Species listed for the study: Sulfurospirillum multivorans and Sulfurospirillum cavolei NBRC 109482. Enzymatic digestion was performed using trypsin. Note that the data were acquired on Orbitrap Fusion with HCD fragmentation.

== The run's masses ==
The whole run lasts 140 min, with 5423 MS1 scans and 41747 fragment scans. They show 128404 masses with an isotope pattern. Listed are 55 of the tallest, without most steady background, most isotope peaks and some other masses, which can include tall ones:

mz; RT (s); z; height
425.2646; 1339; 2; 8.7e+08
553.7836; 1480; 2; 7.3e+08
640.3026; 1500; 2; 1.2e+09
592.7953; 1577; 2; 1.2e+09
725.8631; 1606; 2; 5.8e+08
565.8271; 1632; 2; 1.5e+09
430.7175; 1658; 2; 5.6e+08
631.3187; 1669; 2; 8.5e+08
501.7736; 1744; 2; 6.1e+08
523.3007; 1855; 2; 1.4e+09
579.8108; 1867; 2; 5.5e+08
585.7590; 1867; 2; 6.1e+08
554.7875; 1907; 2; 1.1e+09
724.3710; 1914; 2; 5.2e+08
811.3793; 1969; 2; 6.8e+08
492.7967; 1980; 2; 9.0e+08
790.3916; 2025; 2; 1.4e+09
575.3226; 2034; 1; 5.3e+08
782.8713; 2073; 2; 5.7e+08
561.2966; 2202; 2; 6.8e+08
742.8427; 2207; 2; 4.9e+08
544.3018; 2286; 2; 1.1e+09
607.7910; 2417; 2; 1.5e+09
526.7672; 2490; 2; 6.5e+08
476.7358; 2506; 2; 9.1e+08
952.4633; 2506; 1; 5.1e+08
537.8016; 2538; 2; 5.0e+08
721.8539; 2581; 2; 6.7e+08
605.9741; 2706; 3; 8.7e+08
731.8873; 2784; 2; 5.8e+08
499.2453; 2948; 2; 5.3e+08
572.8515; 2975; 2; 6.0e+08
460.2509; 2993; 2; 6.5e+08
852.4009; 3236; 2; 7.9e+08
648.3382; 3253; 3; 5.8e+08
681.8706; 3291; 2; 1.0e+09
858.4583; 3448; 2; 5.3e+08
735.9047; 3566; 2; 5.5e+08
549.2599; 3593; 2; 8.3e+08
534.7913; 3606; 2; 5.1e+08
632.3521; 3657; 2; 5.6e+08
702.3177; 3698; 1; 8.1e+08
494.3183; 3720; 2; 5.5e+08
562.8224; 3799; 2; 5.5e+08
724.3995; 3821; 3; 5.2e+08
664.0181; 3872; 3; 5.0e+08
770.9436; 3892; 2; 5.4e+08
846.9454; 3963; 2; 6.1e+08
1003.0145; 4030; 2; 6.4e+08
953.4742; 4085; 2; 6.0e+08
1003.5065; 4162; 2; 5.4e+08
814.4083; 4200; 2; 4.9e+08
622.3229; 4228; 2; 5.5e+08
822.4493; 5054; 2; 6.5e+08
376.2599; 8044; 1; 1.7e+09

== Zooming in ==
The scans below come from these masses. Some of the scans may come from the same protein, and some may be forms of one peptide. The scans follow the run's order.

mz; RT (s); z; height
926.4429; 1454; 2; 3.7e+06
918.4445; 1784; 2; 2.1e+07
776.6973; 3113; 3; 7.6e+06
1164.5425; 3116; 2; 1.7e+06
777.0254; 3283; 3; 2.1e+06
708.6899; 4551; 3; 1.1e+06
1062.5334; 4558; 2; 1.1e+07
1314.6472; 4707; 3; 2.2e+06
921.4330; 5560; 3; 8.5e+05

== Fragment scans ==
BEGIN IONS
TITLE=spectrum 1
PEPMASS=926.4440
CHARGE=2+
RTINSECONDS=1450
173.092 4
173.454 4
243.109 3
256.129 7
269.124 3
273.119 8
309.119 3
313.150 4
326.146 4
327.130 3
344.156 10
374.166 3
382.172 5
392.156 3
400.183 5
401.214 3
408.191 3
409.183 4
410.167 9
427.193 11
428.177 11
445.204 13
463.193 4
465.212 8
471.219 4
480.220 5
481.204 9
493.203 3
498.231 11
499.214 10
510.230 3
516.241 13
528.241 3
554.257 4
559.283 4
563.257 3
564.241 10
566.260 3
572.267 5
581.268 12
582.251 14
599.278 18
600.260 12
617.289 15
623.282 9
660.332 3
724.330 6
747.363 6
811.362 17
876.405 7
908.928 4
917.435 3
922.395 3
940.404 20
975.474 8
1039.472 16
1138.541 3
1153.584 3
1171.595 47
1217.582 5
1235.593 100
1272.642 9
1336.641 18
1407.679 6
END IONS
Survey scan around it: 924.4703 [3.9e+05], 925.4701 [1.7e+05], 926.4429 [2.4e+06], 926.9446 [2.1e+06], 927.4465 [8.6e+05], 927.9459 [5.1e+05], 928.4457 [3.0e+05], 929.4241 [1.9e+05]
Assigned peaks: y_4 at 408.19; y_5 +G at 465.21; y_6 +T at 566.26; y_7 +G at 623.28; y_8 +T at 724.33; y_9 +S at 811.36; y_10 +E at 940.40; y_11 +V at 1039.47; y_12 +V at 1138.54; y_13 +P at 1235.59; y_14 +T at 1336.64; y_15 +A at 1407.68; b_2 +AT at 173.09; b_5 +TGN at 445.20; b_6 +A at 516.24; b_7 +T at 617.29; y_5-CH4SO at 401.21; y_7-CH4SO at 559.28; y_8-CH4SO at 660.33; y_9-CH4SO at 747.36; y_10-CH4SO at 876.41; y_10-H2O at 922.40; y_11-CH4SO at 975.47; y_13-CH4SO at 1171.60; y_13-H2O at 1217.58; y_14-CH4SO at 1272.64; b_3-H2O at 256.13; b_4-H2O at 313.15; b_5-H2O at 427.19; b_5-NH3 at 428.18; b_6-H2O at 498.23; b_6-NH3 at 499.21; b_7-H2O at 599.28; b_7-NH3 at 600.26; precursor-H2O 2+ at 917.44; int. GNA at 243.11; int. TGN at 273.12; int. TGNA at 344.16; int. TTGN at 374.17
Putative peptide: ATTGNATPVVESTGTGGGM[+15.9949]K
Match confidence: high, 99%
Other possibilities: none
Protein: Phosphate ABC transporter, periplasmic phosphate-binding protein PstS (pstS, A0AA86AQI7)

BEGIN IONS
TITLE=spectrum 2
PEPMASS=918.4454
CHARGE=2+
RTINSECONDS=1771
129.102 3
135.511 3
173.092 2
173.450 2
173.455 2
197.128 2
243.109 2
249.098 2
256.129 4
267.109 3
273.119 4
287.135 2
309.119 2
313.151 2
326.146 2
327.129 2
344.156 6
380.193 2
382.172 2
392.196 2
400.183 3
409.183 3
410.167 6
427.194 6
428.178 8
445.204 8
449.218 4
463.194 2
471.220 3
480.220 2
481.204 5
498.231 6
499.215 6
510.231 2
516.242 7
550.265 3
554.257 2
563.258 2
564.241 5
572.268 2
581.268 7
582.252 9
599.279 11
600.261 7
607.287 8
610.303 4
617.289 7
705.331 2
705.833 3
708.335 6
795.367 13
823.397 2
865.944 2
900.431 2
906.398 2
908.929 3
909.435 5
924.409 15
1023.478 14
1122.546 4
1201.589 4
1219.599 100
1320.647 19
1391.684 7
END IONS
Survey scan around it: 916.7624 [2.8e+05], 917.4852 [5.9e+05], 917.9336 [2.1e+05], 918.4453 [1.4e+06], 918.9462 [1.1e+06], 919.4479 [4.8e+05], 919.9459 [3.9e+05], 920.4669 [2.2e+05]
Relative to scan 1, the neutral mass is about 16.00 Da lighter. Shared peaks include scan 1's b_2, b_5, b_6 and b_7. Moved by the same mass: scan 1's y_4 to 392.20, y_5 to 449.22, y_6 to 550.27, y_7 to 607.29, y_8 to 708.34.
Assigned peaks: y_4 at 392.20; y_5 +G at 449.22; y_6 +T at 550.27; y_7 +G at 607.29; y_8 +T at 708.34; y_9 +S at 795.37; y_10 +E at 924.41; y_11 +V at 1023.48; y_12 +V at 1122.55; y_13 +P at 1219.60; y_13 2+ at 610.30; y_14 +T at 1320.65; y_15 +A at 1391.68; b_2 +AT at 173.09; b_5 +TGN at 445.20; b_6 +A at 516.24; b_7 +T at 617.29; y_1-H2O at 129.10; y_10-H2O at 906.40; y_13-H2O at 1201.59; y_18-H2O 2+ at 823.40; b_3-H2O at 256.13; b_4-H2O at 313.15; b_5-H2O at 427.19; b_5-NH3 at 428.18; b_6-H2O at 498.23; b_6-NH3 at 499.22; b_7-H2O at 599.28; b_7-NH3 at 600.26; precursor-H2O 2+ at 909.44; int. PV at 197.13; int. GNA at 243.11; int. TGN at 273.12; int. NAT at 287.14; int. TGNA at 344.16
Putative peptide: ATTGNATPVVESTGTGGGMK
Match confidence: high, 99%
Other possibilities: none
Protein: Phosphate ABC transporter, periplasmic phosphate-binding protein PstS (pstS, A0AA86AQI7)

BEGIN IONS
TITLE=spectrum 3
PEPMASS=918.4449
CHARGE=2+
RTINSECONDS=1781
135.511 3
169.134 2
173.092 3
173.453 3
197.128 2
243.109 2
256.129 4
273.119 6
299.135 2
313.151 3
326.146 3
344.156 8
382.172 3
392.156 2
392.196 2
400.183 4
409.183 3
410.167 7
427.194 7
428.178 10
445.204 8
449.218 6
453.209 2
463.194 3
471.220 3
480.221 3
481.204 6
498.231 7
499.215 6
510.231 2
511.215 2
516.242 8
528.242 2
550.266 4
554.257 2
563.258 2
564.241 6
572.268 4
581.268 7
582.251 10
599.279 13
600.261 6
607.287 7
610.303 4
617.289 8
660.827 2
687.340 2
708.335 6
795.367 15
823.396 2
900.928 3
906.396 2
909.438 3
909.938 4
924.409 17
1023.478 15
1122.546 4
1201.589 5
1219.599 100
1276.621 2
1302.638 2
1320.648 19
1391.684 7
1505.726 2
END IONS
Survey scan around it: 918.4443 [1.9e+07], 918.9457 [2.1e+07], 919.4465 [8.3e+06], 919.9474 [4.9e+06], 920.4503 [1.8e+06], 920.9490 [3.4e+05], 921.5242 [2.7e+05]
Same precursor as scan 2 and at about the same time. Shared peaks include that scan's y_9, y_10, y_11, y_12, y_13, y_13 2+, y_14 and y_15.
Assigned peaks: y_4 at 392.20; y_5 +G at 449.22; y_6 +T at 550.27; y_7 +G at 607.29; y_8 +T at 708.34; y_9 +S at 795.37; y_10 +E at 924.41; y_11 +V at 1023.48; y_12 +V at 1122.55; y_13 +P at 1219.60; y_13 2+ at 610.30; y_14 +T at 1320.65; y_14 2+ at 660.83; y_15 +A at 1391.68; y_16 +N at 1505.73; b_2 +AT at 173.09; b_5 +TGN at 445.20; b_6 +A at 516.24; b_7 +T at 617.29; y_10-H2O at 906.40; y_13-H2O at 1201.59; y_14-H2O at 1302.64; y_15-H2O 2+ at 687.34; y_18-H2O 2+ at 823.40; b_3-H2O at 256.13; b_4-H2O at 313.15; b_5-H2O at 427.19; b_5-NH3 at 428.18; b_6-H2O at 498.23; b_6-NH3 at 499.22; b_7-H2O at 599.28; b_7-NH3 at 600.26; precursor-H2O 2+ at 909.44; precursor-NH3 2+ at 909.94; int. PV-CO at 169.13; int. PV at 197.13; int. GNA at 243.11; int. TGN at 273.12; int. TGNA at 344.16
Putative peptide: ATTGNATPVVESTGTGGGMK
Match confidence: high, 99%
Other possibilities: none
Protein: Phosphate ABC transporter, periplasmic phosphate-binding protein PstS (pstS, A0AA86AQI7)

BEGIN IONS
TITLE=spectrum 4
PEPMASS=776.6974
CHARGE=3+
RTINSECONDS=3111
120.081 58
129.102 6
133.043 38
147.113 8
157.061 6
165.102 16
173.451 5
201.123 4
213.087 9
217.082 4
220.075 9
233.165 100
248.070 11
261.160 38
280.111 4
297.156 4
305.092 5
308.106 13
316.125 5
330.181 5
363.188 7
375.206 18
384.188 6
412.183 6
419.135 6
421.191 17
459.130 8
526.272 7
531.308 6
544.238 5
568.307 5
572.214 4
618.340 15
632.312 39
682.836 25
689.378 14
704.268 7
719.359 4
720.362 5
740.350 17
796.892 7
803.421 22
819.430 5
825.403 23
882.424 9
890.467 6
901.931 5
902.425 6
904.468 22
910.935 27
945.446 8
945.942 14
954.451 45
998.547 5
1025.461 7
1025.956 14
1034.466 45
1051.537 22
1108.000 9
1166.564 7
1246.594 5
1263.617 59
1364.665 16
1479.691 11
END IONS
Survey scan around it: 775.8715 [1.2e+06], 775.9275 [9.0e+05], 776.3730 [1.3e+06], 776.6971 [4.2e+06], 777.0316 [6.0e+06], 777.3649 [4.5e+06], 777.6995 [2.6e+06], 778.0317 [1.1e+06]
Assigned peaks: y_1 +K at 147.11; y_3 +PM at 375.21; y_4 +R at 531.31; y_5 +S at 618.34; y_6 +A at 689.38; y_7 +N at 803.42; y_8 +T at 904.47; y_9 +F at 1051.54; y_9 2+ at 526.27; y_10 +D at 1166.56; y_11 +P at 1263.62; y_11 2+ at 632.31; y_12 +T at 1364.67; y_12 2+ at 682.84; y_13 +D at 1479.69; y_13 2+ at 740.35; y_14 2+ +L at 796.89; y_15 2+ +G at 825.40; y_16 2+ +N at 882.42; y_17 2+ +G at 910.94; y_18 2+ +S at 954.45; y_19 2+ +C[+57.0215] at 1034.47; y_20 2+ +F at 1108.00; b_2 +IF at 261.16; b_3 +C[+57.0215] at 421.19; y_1-H2O at 129.10; y_11-NH3 at 1246.59; y_17-H2O 2+ at 901.93; y_17-NH3 2+ at 902.43; y_18-H2O 2+ at 945.45; y_18-NH3 2+ at 945.94; y_19-H2O 2+ at 1025.46; a_2 at 233.17; int. PD at 213.09; int. DT at 217.08; int. C[+57.0215]S-CO at 220.08; int. C[+57.0215]S at 248.07; int. FC[+57.0215]-CO at 280.11; int. C[+57.0215]SG at 305.09; int. FC[+57.0215] at 308.11; int. SGNG at 316.13; int. C[+57.0215]SGN at 419.14; Imm-F at 120.08; Imm-C(cam) at 133.04; y_19-H2O 2+ isotope at 1025.96
Putative peptide: IFC[+57.0215]SGNGLDTPDFTNASRPMK
Match confidence: high, 99%
Other possibilities: none
Protein: Phosphate ABC transporter, periplasmic phosphate-binding protein PstS (pstS, A0AA86AQI7)

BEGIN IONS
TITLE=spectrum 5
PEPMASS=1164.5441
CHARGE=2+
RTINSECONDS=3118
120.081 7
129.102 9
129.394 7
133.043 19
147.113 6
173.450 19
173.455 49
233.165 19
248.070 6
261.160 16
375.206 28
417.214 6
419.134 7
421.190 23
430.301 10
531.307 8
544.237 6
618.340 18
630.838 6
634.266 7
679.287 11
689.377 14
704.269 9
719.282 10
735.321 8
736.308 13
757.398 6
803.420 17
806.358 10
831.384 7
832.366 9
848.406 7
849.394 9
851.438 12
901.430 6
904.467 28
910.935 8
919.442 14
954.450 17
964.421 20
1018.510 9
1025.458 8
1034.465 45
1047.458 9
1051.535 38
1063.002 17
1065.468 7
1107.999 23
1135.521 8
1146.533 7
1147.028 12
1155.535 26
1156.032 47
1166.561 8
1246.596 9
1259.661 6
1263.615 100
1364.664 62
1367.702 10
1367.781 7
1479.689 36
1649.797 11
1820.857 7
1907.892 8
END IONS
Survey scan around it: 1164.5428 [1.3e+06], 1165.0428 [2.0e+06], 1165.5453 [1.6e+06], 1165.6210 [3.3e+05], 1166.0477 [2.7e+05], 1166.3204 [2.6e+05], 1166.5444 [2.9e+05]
The same neutral mass as scan 4, at another charge and at about the same time. Shared peaks include scan 4's y_10, y_11, y_12, y_13, y_17 2+, y_18 2+, y_19 2+ and y_20 2+.
Assigned peaks: y_1 +K at 147.11; y_3 +PM at 375.21; y_4 +R at 531.31; y_5 +S at 618.34; y_6 +A at 689.38; y_7 +N at 803.42; y_8 +T at 904.47; y_9 +F at 1051.54; y_10 +D at 1166.56; y_11 +P at 1263.62; y_12 +T at 1364.66; y_13 +D at 1479.69; y_15 +GL at 1649.80; y_17 +GN at 1820.86; y_17 2+ at 910.94; y_18 +S at 1907.89; y_18 2+ at 954.45; y_19 2+ +C[+57.0215] at 1034.47; y_20 2+ +F at 1108.00; b_2 +IF at 261.16; b_3 +C[+57.0215] at 421.19; b_6 +SGN at 679.29; b_7 +G at 736.31; b_8 +L at 849.39; b_9 +D at 964.42; b_10 +T at 1065.47; y_1-H2O at 129.10; y_11-NH3 at 1246.60; y_19-H2O 2+ at 1025.46; b_7-NH3 at 719.28; b_8-H2O at 831.38; b_8-NH3 at 832.37; b_10-H2O at 1047.46; a_2 at 233.17; precursor-H2O 2+ at 1155.54; precursor-NH3 2+ at 1156.03; int. C[+57.0215]S at 248.07; int. C[+57.0215]SGN at 419.13; Imm-F at 120.08; Imm-C(cam) at 133.04
Putative peptide: IFC[+57.0215]SGNGLDTPDFTNASRPMK
Match confidence: high, 99%
Other possibilities: none
Protein: Phosphate ABC transporter, periplasmic phosphate-binding protein PstS (pstS, A0AA86AQI7)

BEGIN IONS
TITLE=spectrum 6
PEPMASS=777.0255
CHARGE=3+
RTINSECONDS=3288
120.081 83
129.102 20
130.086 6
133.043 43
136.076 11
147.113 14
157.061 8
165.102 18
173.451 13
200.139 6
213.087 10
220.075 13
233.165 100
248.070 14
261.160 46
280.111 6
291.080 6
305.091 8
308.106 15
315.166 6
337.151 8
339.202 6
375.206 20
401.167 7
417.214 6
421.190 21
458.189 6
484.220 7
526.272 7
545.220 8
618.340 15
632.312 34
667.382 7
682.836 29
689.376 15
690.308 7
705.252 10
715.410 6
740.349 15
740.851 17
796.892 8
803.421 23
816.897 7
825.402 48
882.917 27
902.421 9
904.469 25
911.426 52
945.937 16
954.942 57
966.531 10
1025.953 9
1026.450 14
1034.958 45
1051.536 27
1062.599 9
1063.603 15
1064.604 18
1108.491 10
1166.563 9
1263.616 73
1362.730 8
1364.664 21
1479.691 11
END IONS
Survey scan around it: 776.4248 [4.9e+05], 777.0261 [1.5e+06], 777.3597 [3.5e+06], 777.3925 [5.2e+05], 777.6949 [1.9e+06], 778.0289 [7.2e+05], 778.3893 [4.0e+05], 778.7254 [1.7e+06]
Relative to scan 5, this peptide measures about 0.98 Da heavier. Shared peaks include scan 5's y_6, y_7, y_8, y_9, y_10, y_11, y_12 and y_13. Moved by the same mass, divided by the ion's charge: that scan's y_17 2+ to 911.43, y_18 2+ to 954.94, y_19 2+ to 1034.96, y_20 2+ to 1108.49.
Assigned peaks: y_1 +K at 147.11; y_3 +PM at 375.21; y_5 +SR at 618.34; y_6 +A at 689.38; y_7 +N at 803.42; y_8 +T at 904.47; y_9 +F at 1051.54; y_9 2+ at 526.27; y_10 +D at 1166.56; y_11 +P at 1263.62; y_11 2+ at 632.31; y_12 +T at 1364.66; y_12 2+ at 682.84; y_13 +D at 1479.69; y_13 2+ at 740.35; y_14 2+ +L at 796.89; y_15 2+ +G at 825.40; y_16 2+ +N[+0.9840] at 882.92; y_17 2+ +G at 911.43; y_18 2+ +S at 954.94; y_19 2+ +C[+57.0215] at 1034.96; y_19 3+ at 690.31; y_20 2+ +F at 1108.49; b_2 +IF at 261.16; b_3 +C[+57.0215] at 421.19; y_1-H2O at 129.10; y_1-NH3 at 130.09; y_17-H2O 2+ at 902.42; y_18-H2O 2+ at 945.94; y_19-H2O 2+ at 1025.95; a_2 at 233.17; int. PD at 213.09; int. C[+57.0215]S-CO at 220.08; int. C[+57.0215]S at 248.07; int. FC[+57.0215]-CO at 280.11; int. C[+57.0215]SG at 305.09; int. FC[+57.0215] at 308.11; int. N[+0.9840]GLD at 401.17; Imm-F at 120.08; Imm-C(cam) at 133.04; y_13 2+ isotope at 740.85; y_19-H2O 2+ isotope at 1026.45
Putative peptide: IFC[+57.0215]SGN[+0.9840]GLDTPDFTNASRPMK
Match confidence: high, 99%
Other possibilities: none
Protein: Phosphate ABC transporter, periplasmic phosphate-binding protein PstS (pstS, A0AA86AQI7)

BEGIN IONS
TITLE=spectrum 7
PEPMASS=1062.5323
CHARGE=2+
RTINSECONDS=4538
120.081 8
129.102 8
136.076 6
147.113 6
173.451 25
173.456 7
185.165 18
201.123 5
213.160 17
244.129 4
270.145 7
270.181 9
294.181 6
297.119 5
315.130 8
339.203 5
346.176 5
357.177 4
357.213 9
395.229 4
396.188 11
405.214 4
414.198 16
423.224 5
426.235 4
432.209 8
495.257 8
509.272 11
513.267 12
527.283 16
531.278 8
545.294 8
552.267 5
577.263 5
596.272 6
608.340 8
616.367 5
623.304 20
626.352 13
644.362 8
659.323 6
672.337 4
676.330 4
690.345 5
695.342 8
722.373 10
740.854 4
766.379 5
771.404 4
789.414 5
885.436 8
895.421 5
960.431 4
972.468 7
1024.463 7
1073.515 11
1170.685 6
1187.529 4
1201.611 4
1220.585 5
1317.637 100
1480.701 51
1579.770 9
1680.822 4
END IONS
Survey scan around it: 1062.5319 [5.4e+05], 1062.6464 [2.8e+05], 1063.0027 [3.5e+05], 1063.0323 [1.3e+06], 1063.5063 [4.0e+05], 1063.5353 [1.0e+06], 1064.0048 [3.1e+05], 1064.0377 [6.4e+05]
Assigned peaks: y_1 +K at 147.11; y_2 +F at 294.18; y_3 +E at 423.22; y_4 +E at 552.27; y_5 +A at 623.30; y_6 +V at 722.37; y_7 +Y at 885.44; y_8 +S at 972.47; y_9 +T at 1073.52; y_10 +F at 1220.59; y_11 +P at 1317.64; y_11 2+ at 659.32; y_12 +Y at 1480.70; y_12 2+ at 740.85; y_13 +V at 1579.77; y_14 +T at 1680.82; b_2 +IV at 213.16; b_3 +G at 270.18; b_4 +S at 357.21; b_6 +ST at 545.29; b_7 +V at 644.36; y_1-H2O at 129.10; y_3-H2O at 405.21; b_4-H2O at 339.20; b_5-H2O at 426.24; b_6-H2O at 527.28; b_7-H2O at 626.35; b_8-H2O at 789.41; a_2 at 185.17; a_7 at 616.37; int. TV at 201.12; int. VGS at 244.13; int. PFT at 346.18; int. PFTSY at 596.27; int. PFTSYV at 695.34; Imm-F at 120.08; Imm-Y at 136.08
Putative peptide: IVGSSTVYPFTSYVAEEFK
Match confidence: high, 99%
Other possibilities: none
Protein: Phosphate ABC transporter, periplasmic phosphate-binding protein PstS (pstS, A0AA86AQI7)

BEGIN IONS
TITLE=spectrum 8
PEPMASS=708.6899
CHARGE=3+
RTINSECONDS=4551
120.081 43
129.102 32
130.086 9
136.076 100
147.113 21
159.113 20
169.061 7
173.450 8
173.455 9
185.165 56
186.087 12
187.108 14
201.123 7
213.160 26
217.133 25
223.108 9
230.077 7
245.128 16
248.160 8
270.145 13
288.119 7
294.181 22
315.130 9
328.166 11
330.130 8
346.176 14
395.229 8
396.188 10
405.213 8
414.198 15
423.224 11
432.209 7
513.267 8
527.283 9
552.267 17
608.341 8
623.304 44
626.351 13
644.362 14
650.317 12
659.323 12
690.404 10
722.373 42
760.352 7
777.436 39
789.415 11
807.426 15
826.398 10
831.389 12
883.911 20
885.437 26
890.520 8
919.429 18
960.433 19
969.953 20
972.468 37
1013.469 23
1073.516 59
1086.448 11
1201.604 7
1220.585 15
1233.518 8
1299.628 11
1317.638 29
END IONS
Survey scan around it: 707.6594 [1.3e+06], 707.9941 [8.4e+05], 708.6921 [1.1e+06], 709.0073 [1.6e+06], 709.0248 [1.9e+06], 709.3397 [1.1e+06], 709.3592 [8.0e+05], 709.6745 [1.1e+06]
The same neutral mass as scan 7, at another charge and at about the same time. The peaks in common include that scan's y_5, y_6, y_7, y_8, y_9, y_10, y_11 and y_11 2+.
Assigned peaks: y_1 +K at 147.11; y_2 +F at 294.18; y_3 +E at 423.22; y_4 +E at 552.27; y_5 +A at 623.30; y_6 +V at 722.37; y_7 +Y at 885.44; y_8 +S at 972.47; y_9 +T at 1073.52; y_10 +F at 1220.59; y_11 +P at 1317.64; y_11 2+ at 659.32; b_2 +IV at 213.16; b_7 at 644.36; b_8 +Y at 807.43; y_1-H2O at 129.10; y_1-NH3 at 130.09; y_3-H2O at 405.21; y_11-H2O at 1299.63; y_11-H2O 2+ at 650.32; y_16-NH3 2+ at 919.43; b_6-H2O at 527.28; b_7-H2O at 626.35; b_8-H2O at 789.42; a_2 at 185.17; int. TV at 201.12; int. PF-CO at 217.13; int. PF at 245.13; int. PFT-H2O at 328.17; int. AEE at 330.13; int. PFT at 346.18; Imm-F at 120.08; Imm-Y at 136.08
Putative peptide: IVGSSTVYPFTSYVAEEFK
Match confidence: high, 99%
Other possibilities: none
Protein: Phosphate ABC transporter, periplasmic phosphate-binding protein PstS (pstS, A0AA86AQI7)

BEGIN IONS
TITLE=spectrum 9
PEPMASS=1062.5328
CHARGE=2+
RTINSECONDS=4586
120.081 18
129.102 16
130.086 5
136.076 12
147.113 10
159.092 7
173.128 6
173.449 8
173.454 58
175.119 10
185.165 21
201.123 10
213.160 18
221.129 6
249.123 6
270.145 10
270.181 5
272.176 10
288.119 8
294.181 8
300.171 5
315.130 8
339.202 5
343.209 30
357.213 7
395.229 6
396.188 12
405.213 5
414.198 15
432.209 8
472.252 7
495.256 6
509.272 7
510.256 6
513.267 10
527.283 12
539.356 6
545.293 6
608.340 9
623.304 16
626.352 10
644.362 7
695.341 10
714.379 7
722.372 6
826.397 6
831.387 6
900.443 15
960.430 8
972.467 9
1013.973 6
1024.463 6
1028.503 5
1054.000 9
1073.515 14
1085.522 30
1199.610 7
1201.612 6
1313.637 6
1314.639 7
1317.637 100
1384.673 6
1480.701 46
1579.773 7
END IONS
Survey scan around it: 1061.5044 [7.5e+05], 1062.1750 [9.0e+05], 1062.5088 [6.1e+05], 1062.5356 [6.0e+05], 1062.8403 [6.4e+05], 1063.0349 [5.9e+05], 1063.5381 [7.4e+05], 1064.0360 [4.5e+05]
Same precursor as scan 7. The peaks in common include scan 7's y_2, y_5, y_6, y_8, y_9, y_11, y_12 and y_13.
Assigned peaks: y_1 +K at 147.11; y_2 +F at 294.18; y_5 +AEE at 623.30; y_6 +V at 722.37; y_8 +SY at 972.47; y_9 +T at 1073.52; y_11 +PF at 1317.64; y_12 +Y at 1480.70; y_13 +V at 1579.77; b_2 +IV at 213.16; b_3 +G at 270.18; b_4 +S at 357.21; b_6 +ST at 545.29; b_7 +V at 644.36; y_1-H2O at 129.10; y_1-NH3 at 130.09; y_3-H2O at 405.21; b_4-H2O at 339.20; b_6-H2O at 527.28; b_7-H2O at 626.35; b_13-H2O at 1384.67; a_2 at 185.17; int. TV-CO at 173.13; int. TV at 201.12; int. FT-CO at 221.13; int. FT at 249.12; int. PFTSYV at 695.34; Imm-F at 120.08; Imm-Y at 136.08
Putative peptide: IVGSSTVYPFTSYVAEEFK
Match confidence: high, 99%
Other possibilities: none
Protein: Phosphate ABC transporter, periplasmic phosphate-binding protein PstS (pstS, A0AA86AQI7)

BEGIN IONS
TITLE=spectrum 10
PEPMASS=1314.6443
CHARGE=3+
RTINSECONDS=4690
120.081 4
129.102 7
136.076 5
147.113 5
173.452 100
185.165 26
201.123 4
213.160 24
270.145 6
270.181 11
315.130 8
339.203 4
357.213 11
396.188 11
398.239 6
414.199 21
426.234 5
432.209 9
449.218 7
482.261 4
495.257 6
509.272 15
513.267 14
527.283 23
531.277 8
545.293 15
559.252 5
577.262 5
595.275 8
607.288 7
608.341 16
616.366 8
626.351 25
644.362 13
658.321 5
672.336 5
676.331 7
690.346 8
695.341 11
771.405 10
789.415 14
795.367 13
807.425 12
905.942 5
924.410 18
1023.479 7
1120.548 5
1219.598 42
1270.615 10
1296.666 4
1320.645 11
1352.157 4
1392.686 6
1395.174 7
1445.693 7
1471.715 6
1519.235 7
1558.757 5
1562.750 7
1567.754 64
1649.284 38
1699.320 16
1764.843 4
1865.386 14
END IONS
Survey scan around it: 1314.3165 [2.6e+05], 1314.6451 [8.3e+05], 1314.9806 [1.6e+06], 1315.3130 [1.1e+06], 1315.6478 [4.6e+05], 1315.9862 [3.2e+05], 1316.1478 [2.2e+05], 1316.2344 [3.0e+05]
Assigned peaks: y_1 +K at 147.11; y_5 at 449.22; y_7 +GT at 607.29; y_9 +ST at 795.37; y_10 +E at 924.41; y_11 +V at 1023.48; y_13 +PV at 1219.60; y_14 +T at 1320.65; y_17 +GNA at 1562.75; y_19 +TT at 1764.84; y_23 2+ at 1120.55; y_28 2+ at 1395.17; y_29 2+ +T at 1445.69; y_30 2+ +F at 1519.24; y_31 2+ +P at 1567.75; y_32 2+ +Y at 1649.28; b_2 +IV at 213.16; b_3 +G at 270.18; b_4 +S at 357.21; b_6 +ST at 545.29; b_7 +V at 644.36; b_8 +Y at 807.43; y_1-H2O at 129.10; y_31-H2O 2+ at 1558.76; b_4-H2O at 339.20; b_5-H2O at 426.23; b_6-H2O at 527.28; b_7-H2O at 626.35; b_8-H2O at 789.42; a_2 at 185.17; a_7 at 616.37; int. TV at 201.12; int. ATP at 270.15; int. PFTSYV at 695.34; Imm-F at 120.08; Imm-Y at 136.08
Putative peptide: IVGSSTVYPFTSYVAEEFKATTGNATPVVESTGTGGGMK as its M+1 isotope
Match confidence: high, 99%
Other possibilities: none
Protein: Phosphate ABC transporter, periplasmic phosphate-binding protein PstS (pstS, A0AA86AQI7)

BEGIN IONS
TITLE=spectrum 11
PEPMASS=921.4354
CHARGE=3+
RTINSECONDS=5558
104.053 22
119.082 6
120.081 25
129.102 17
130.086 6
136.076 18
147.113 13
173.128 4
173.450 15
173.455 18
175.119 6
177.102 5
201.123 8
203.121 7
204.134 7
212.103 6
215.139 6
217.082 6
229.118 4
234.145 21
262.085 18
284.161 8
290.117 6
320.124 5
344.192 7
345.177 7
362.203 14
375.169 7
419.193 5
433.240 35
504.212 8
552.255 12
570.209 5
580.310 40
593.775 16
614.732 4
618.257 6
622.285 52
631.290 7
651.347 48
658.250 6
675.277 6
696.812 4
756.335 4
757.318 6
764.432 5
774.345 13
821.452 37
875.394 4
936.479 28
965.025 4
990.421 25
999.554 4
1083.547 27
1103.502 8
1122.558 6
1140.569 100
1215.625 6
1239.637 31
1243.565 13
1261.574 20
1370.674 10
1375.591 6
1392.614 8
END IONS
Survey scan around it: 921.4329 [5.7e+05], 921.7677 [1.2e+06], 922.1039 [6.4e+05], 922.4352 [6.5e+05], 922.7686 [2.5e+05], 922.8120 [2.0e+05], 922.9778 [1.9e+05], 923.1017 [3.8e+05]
Assigned peaks: y_1 +K at 147.11; y_2 +S at 234.15; y_3 +Q at 362.20; y_4 +A at 433.24; y_5 +F at 580.31; y_6 +A at 651.35; y_7 +I at 764.43; y_8 +G at 821.45; y_9 +D at 936.48; y_10 +F at 1083.55; y_11 +G at 1140.57; y_12 +V at 1239.64; y_13 +M at 1370.67; b_2 +TC[+57.0215] at 262.09; b_3 +L at 375.17; b_4 +E at 504.21; b_5 +N at 618.26; b_6 +G at 675.28; b_7 +V at 774.35; b_8 +T at 875.39; b_9 +D at 990.42; b_10 +I at 1103.50; b_12 +TG at 1261.57; b_13 +M at 1392.61; y_1-H2O at 129.10; y_1-NH3 at 130.09; y_3-H2O at 344.19; y_3-NH3 at 345.18; y_11-H2O at 1122.56; b_6-NH3 at 658.25; b_7-H2O at 756.34; b_7-NH3 at 757.32; b_12-H2O at 1243.57; b_13-NH3 at 1375.59; int. VT-CO at 173.13; int. VT at 201.12; int. IT at 215.14; int. TD at 217.08; int. DI at 229.12; int. TGM at 290.12; int. GFD at 320.12; int. VGFD at 419.19; Imm-M at 104.05; Imm-F at 120.08
Putative peptide: TC[+57.0215]LENGVTDITGMMVGFDGIAFAQSK
Match confidence: high, 99%
Other possibilities: none
Protein: Phosphate ABC transporter, periplasmic phosphate-binding protein PstS (pstS, A0AA86AQI7)

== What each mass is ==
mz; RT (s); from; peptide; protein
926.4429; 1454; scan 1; ATTGNATPVVESTGTGGGM[+15.9949]K; pstS
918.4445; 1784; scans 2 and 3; ATTGNATPVVESTGTGGGMK; pstS
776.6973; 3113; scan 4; IFC[+57.0215]SGNGLDTPDFTNASRPMK; pstS
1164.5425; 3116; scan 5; IFC[+57.0215]SGNGLDTPDFTNASRPMK; pstS
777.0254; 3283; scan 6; IFC[+57.0215]SGN[+0.9840]GLDTPDFTNASRPMK; pstS
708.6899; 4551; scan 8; IVGSSTVYPFTSYVAEEFK; pstS
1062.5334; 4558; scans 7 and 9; IVGSSTVYPFTSYVAEEFK; pstS
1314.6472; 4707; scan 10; IVGSSTVYPFTSYVAEEFKATTGNATPVVESTGTGGGMK as its M+1 isotope; pstS
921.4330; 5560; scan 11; TC[+57.0215]LENGVTDITGMMVGFDGIAFAQSK; pstS

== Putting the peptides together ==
- Scans 1, 2, 3, 4, 5, 6, 7, 8, 9, 10 and 11: 5 peptides of Phosphate ABC transporter, periplasmic phosphate-binding protein PstS (pstS, A0AA86AQI7). These scans cover residues 28-87 and 93-118 of its 346 residues.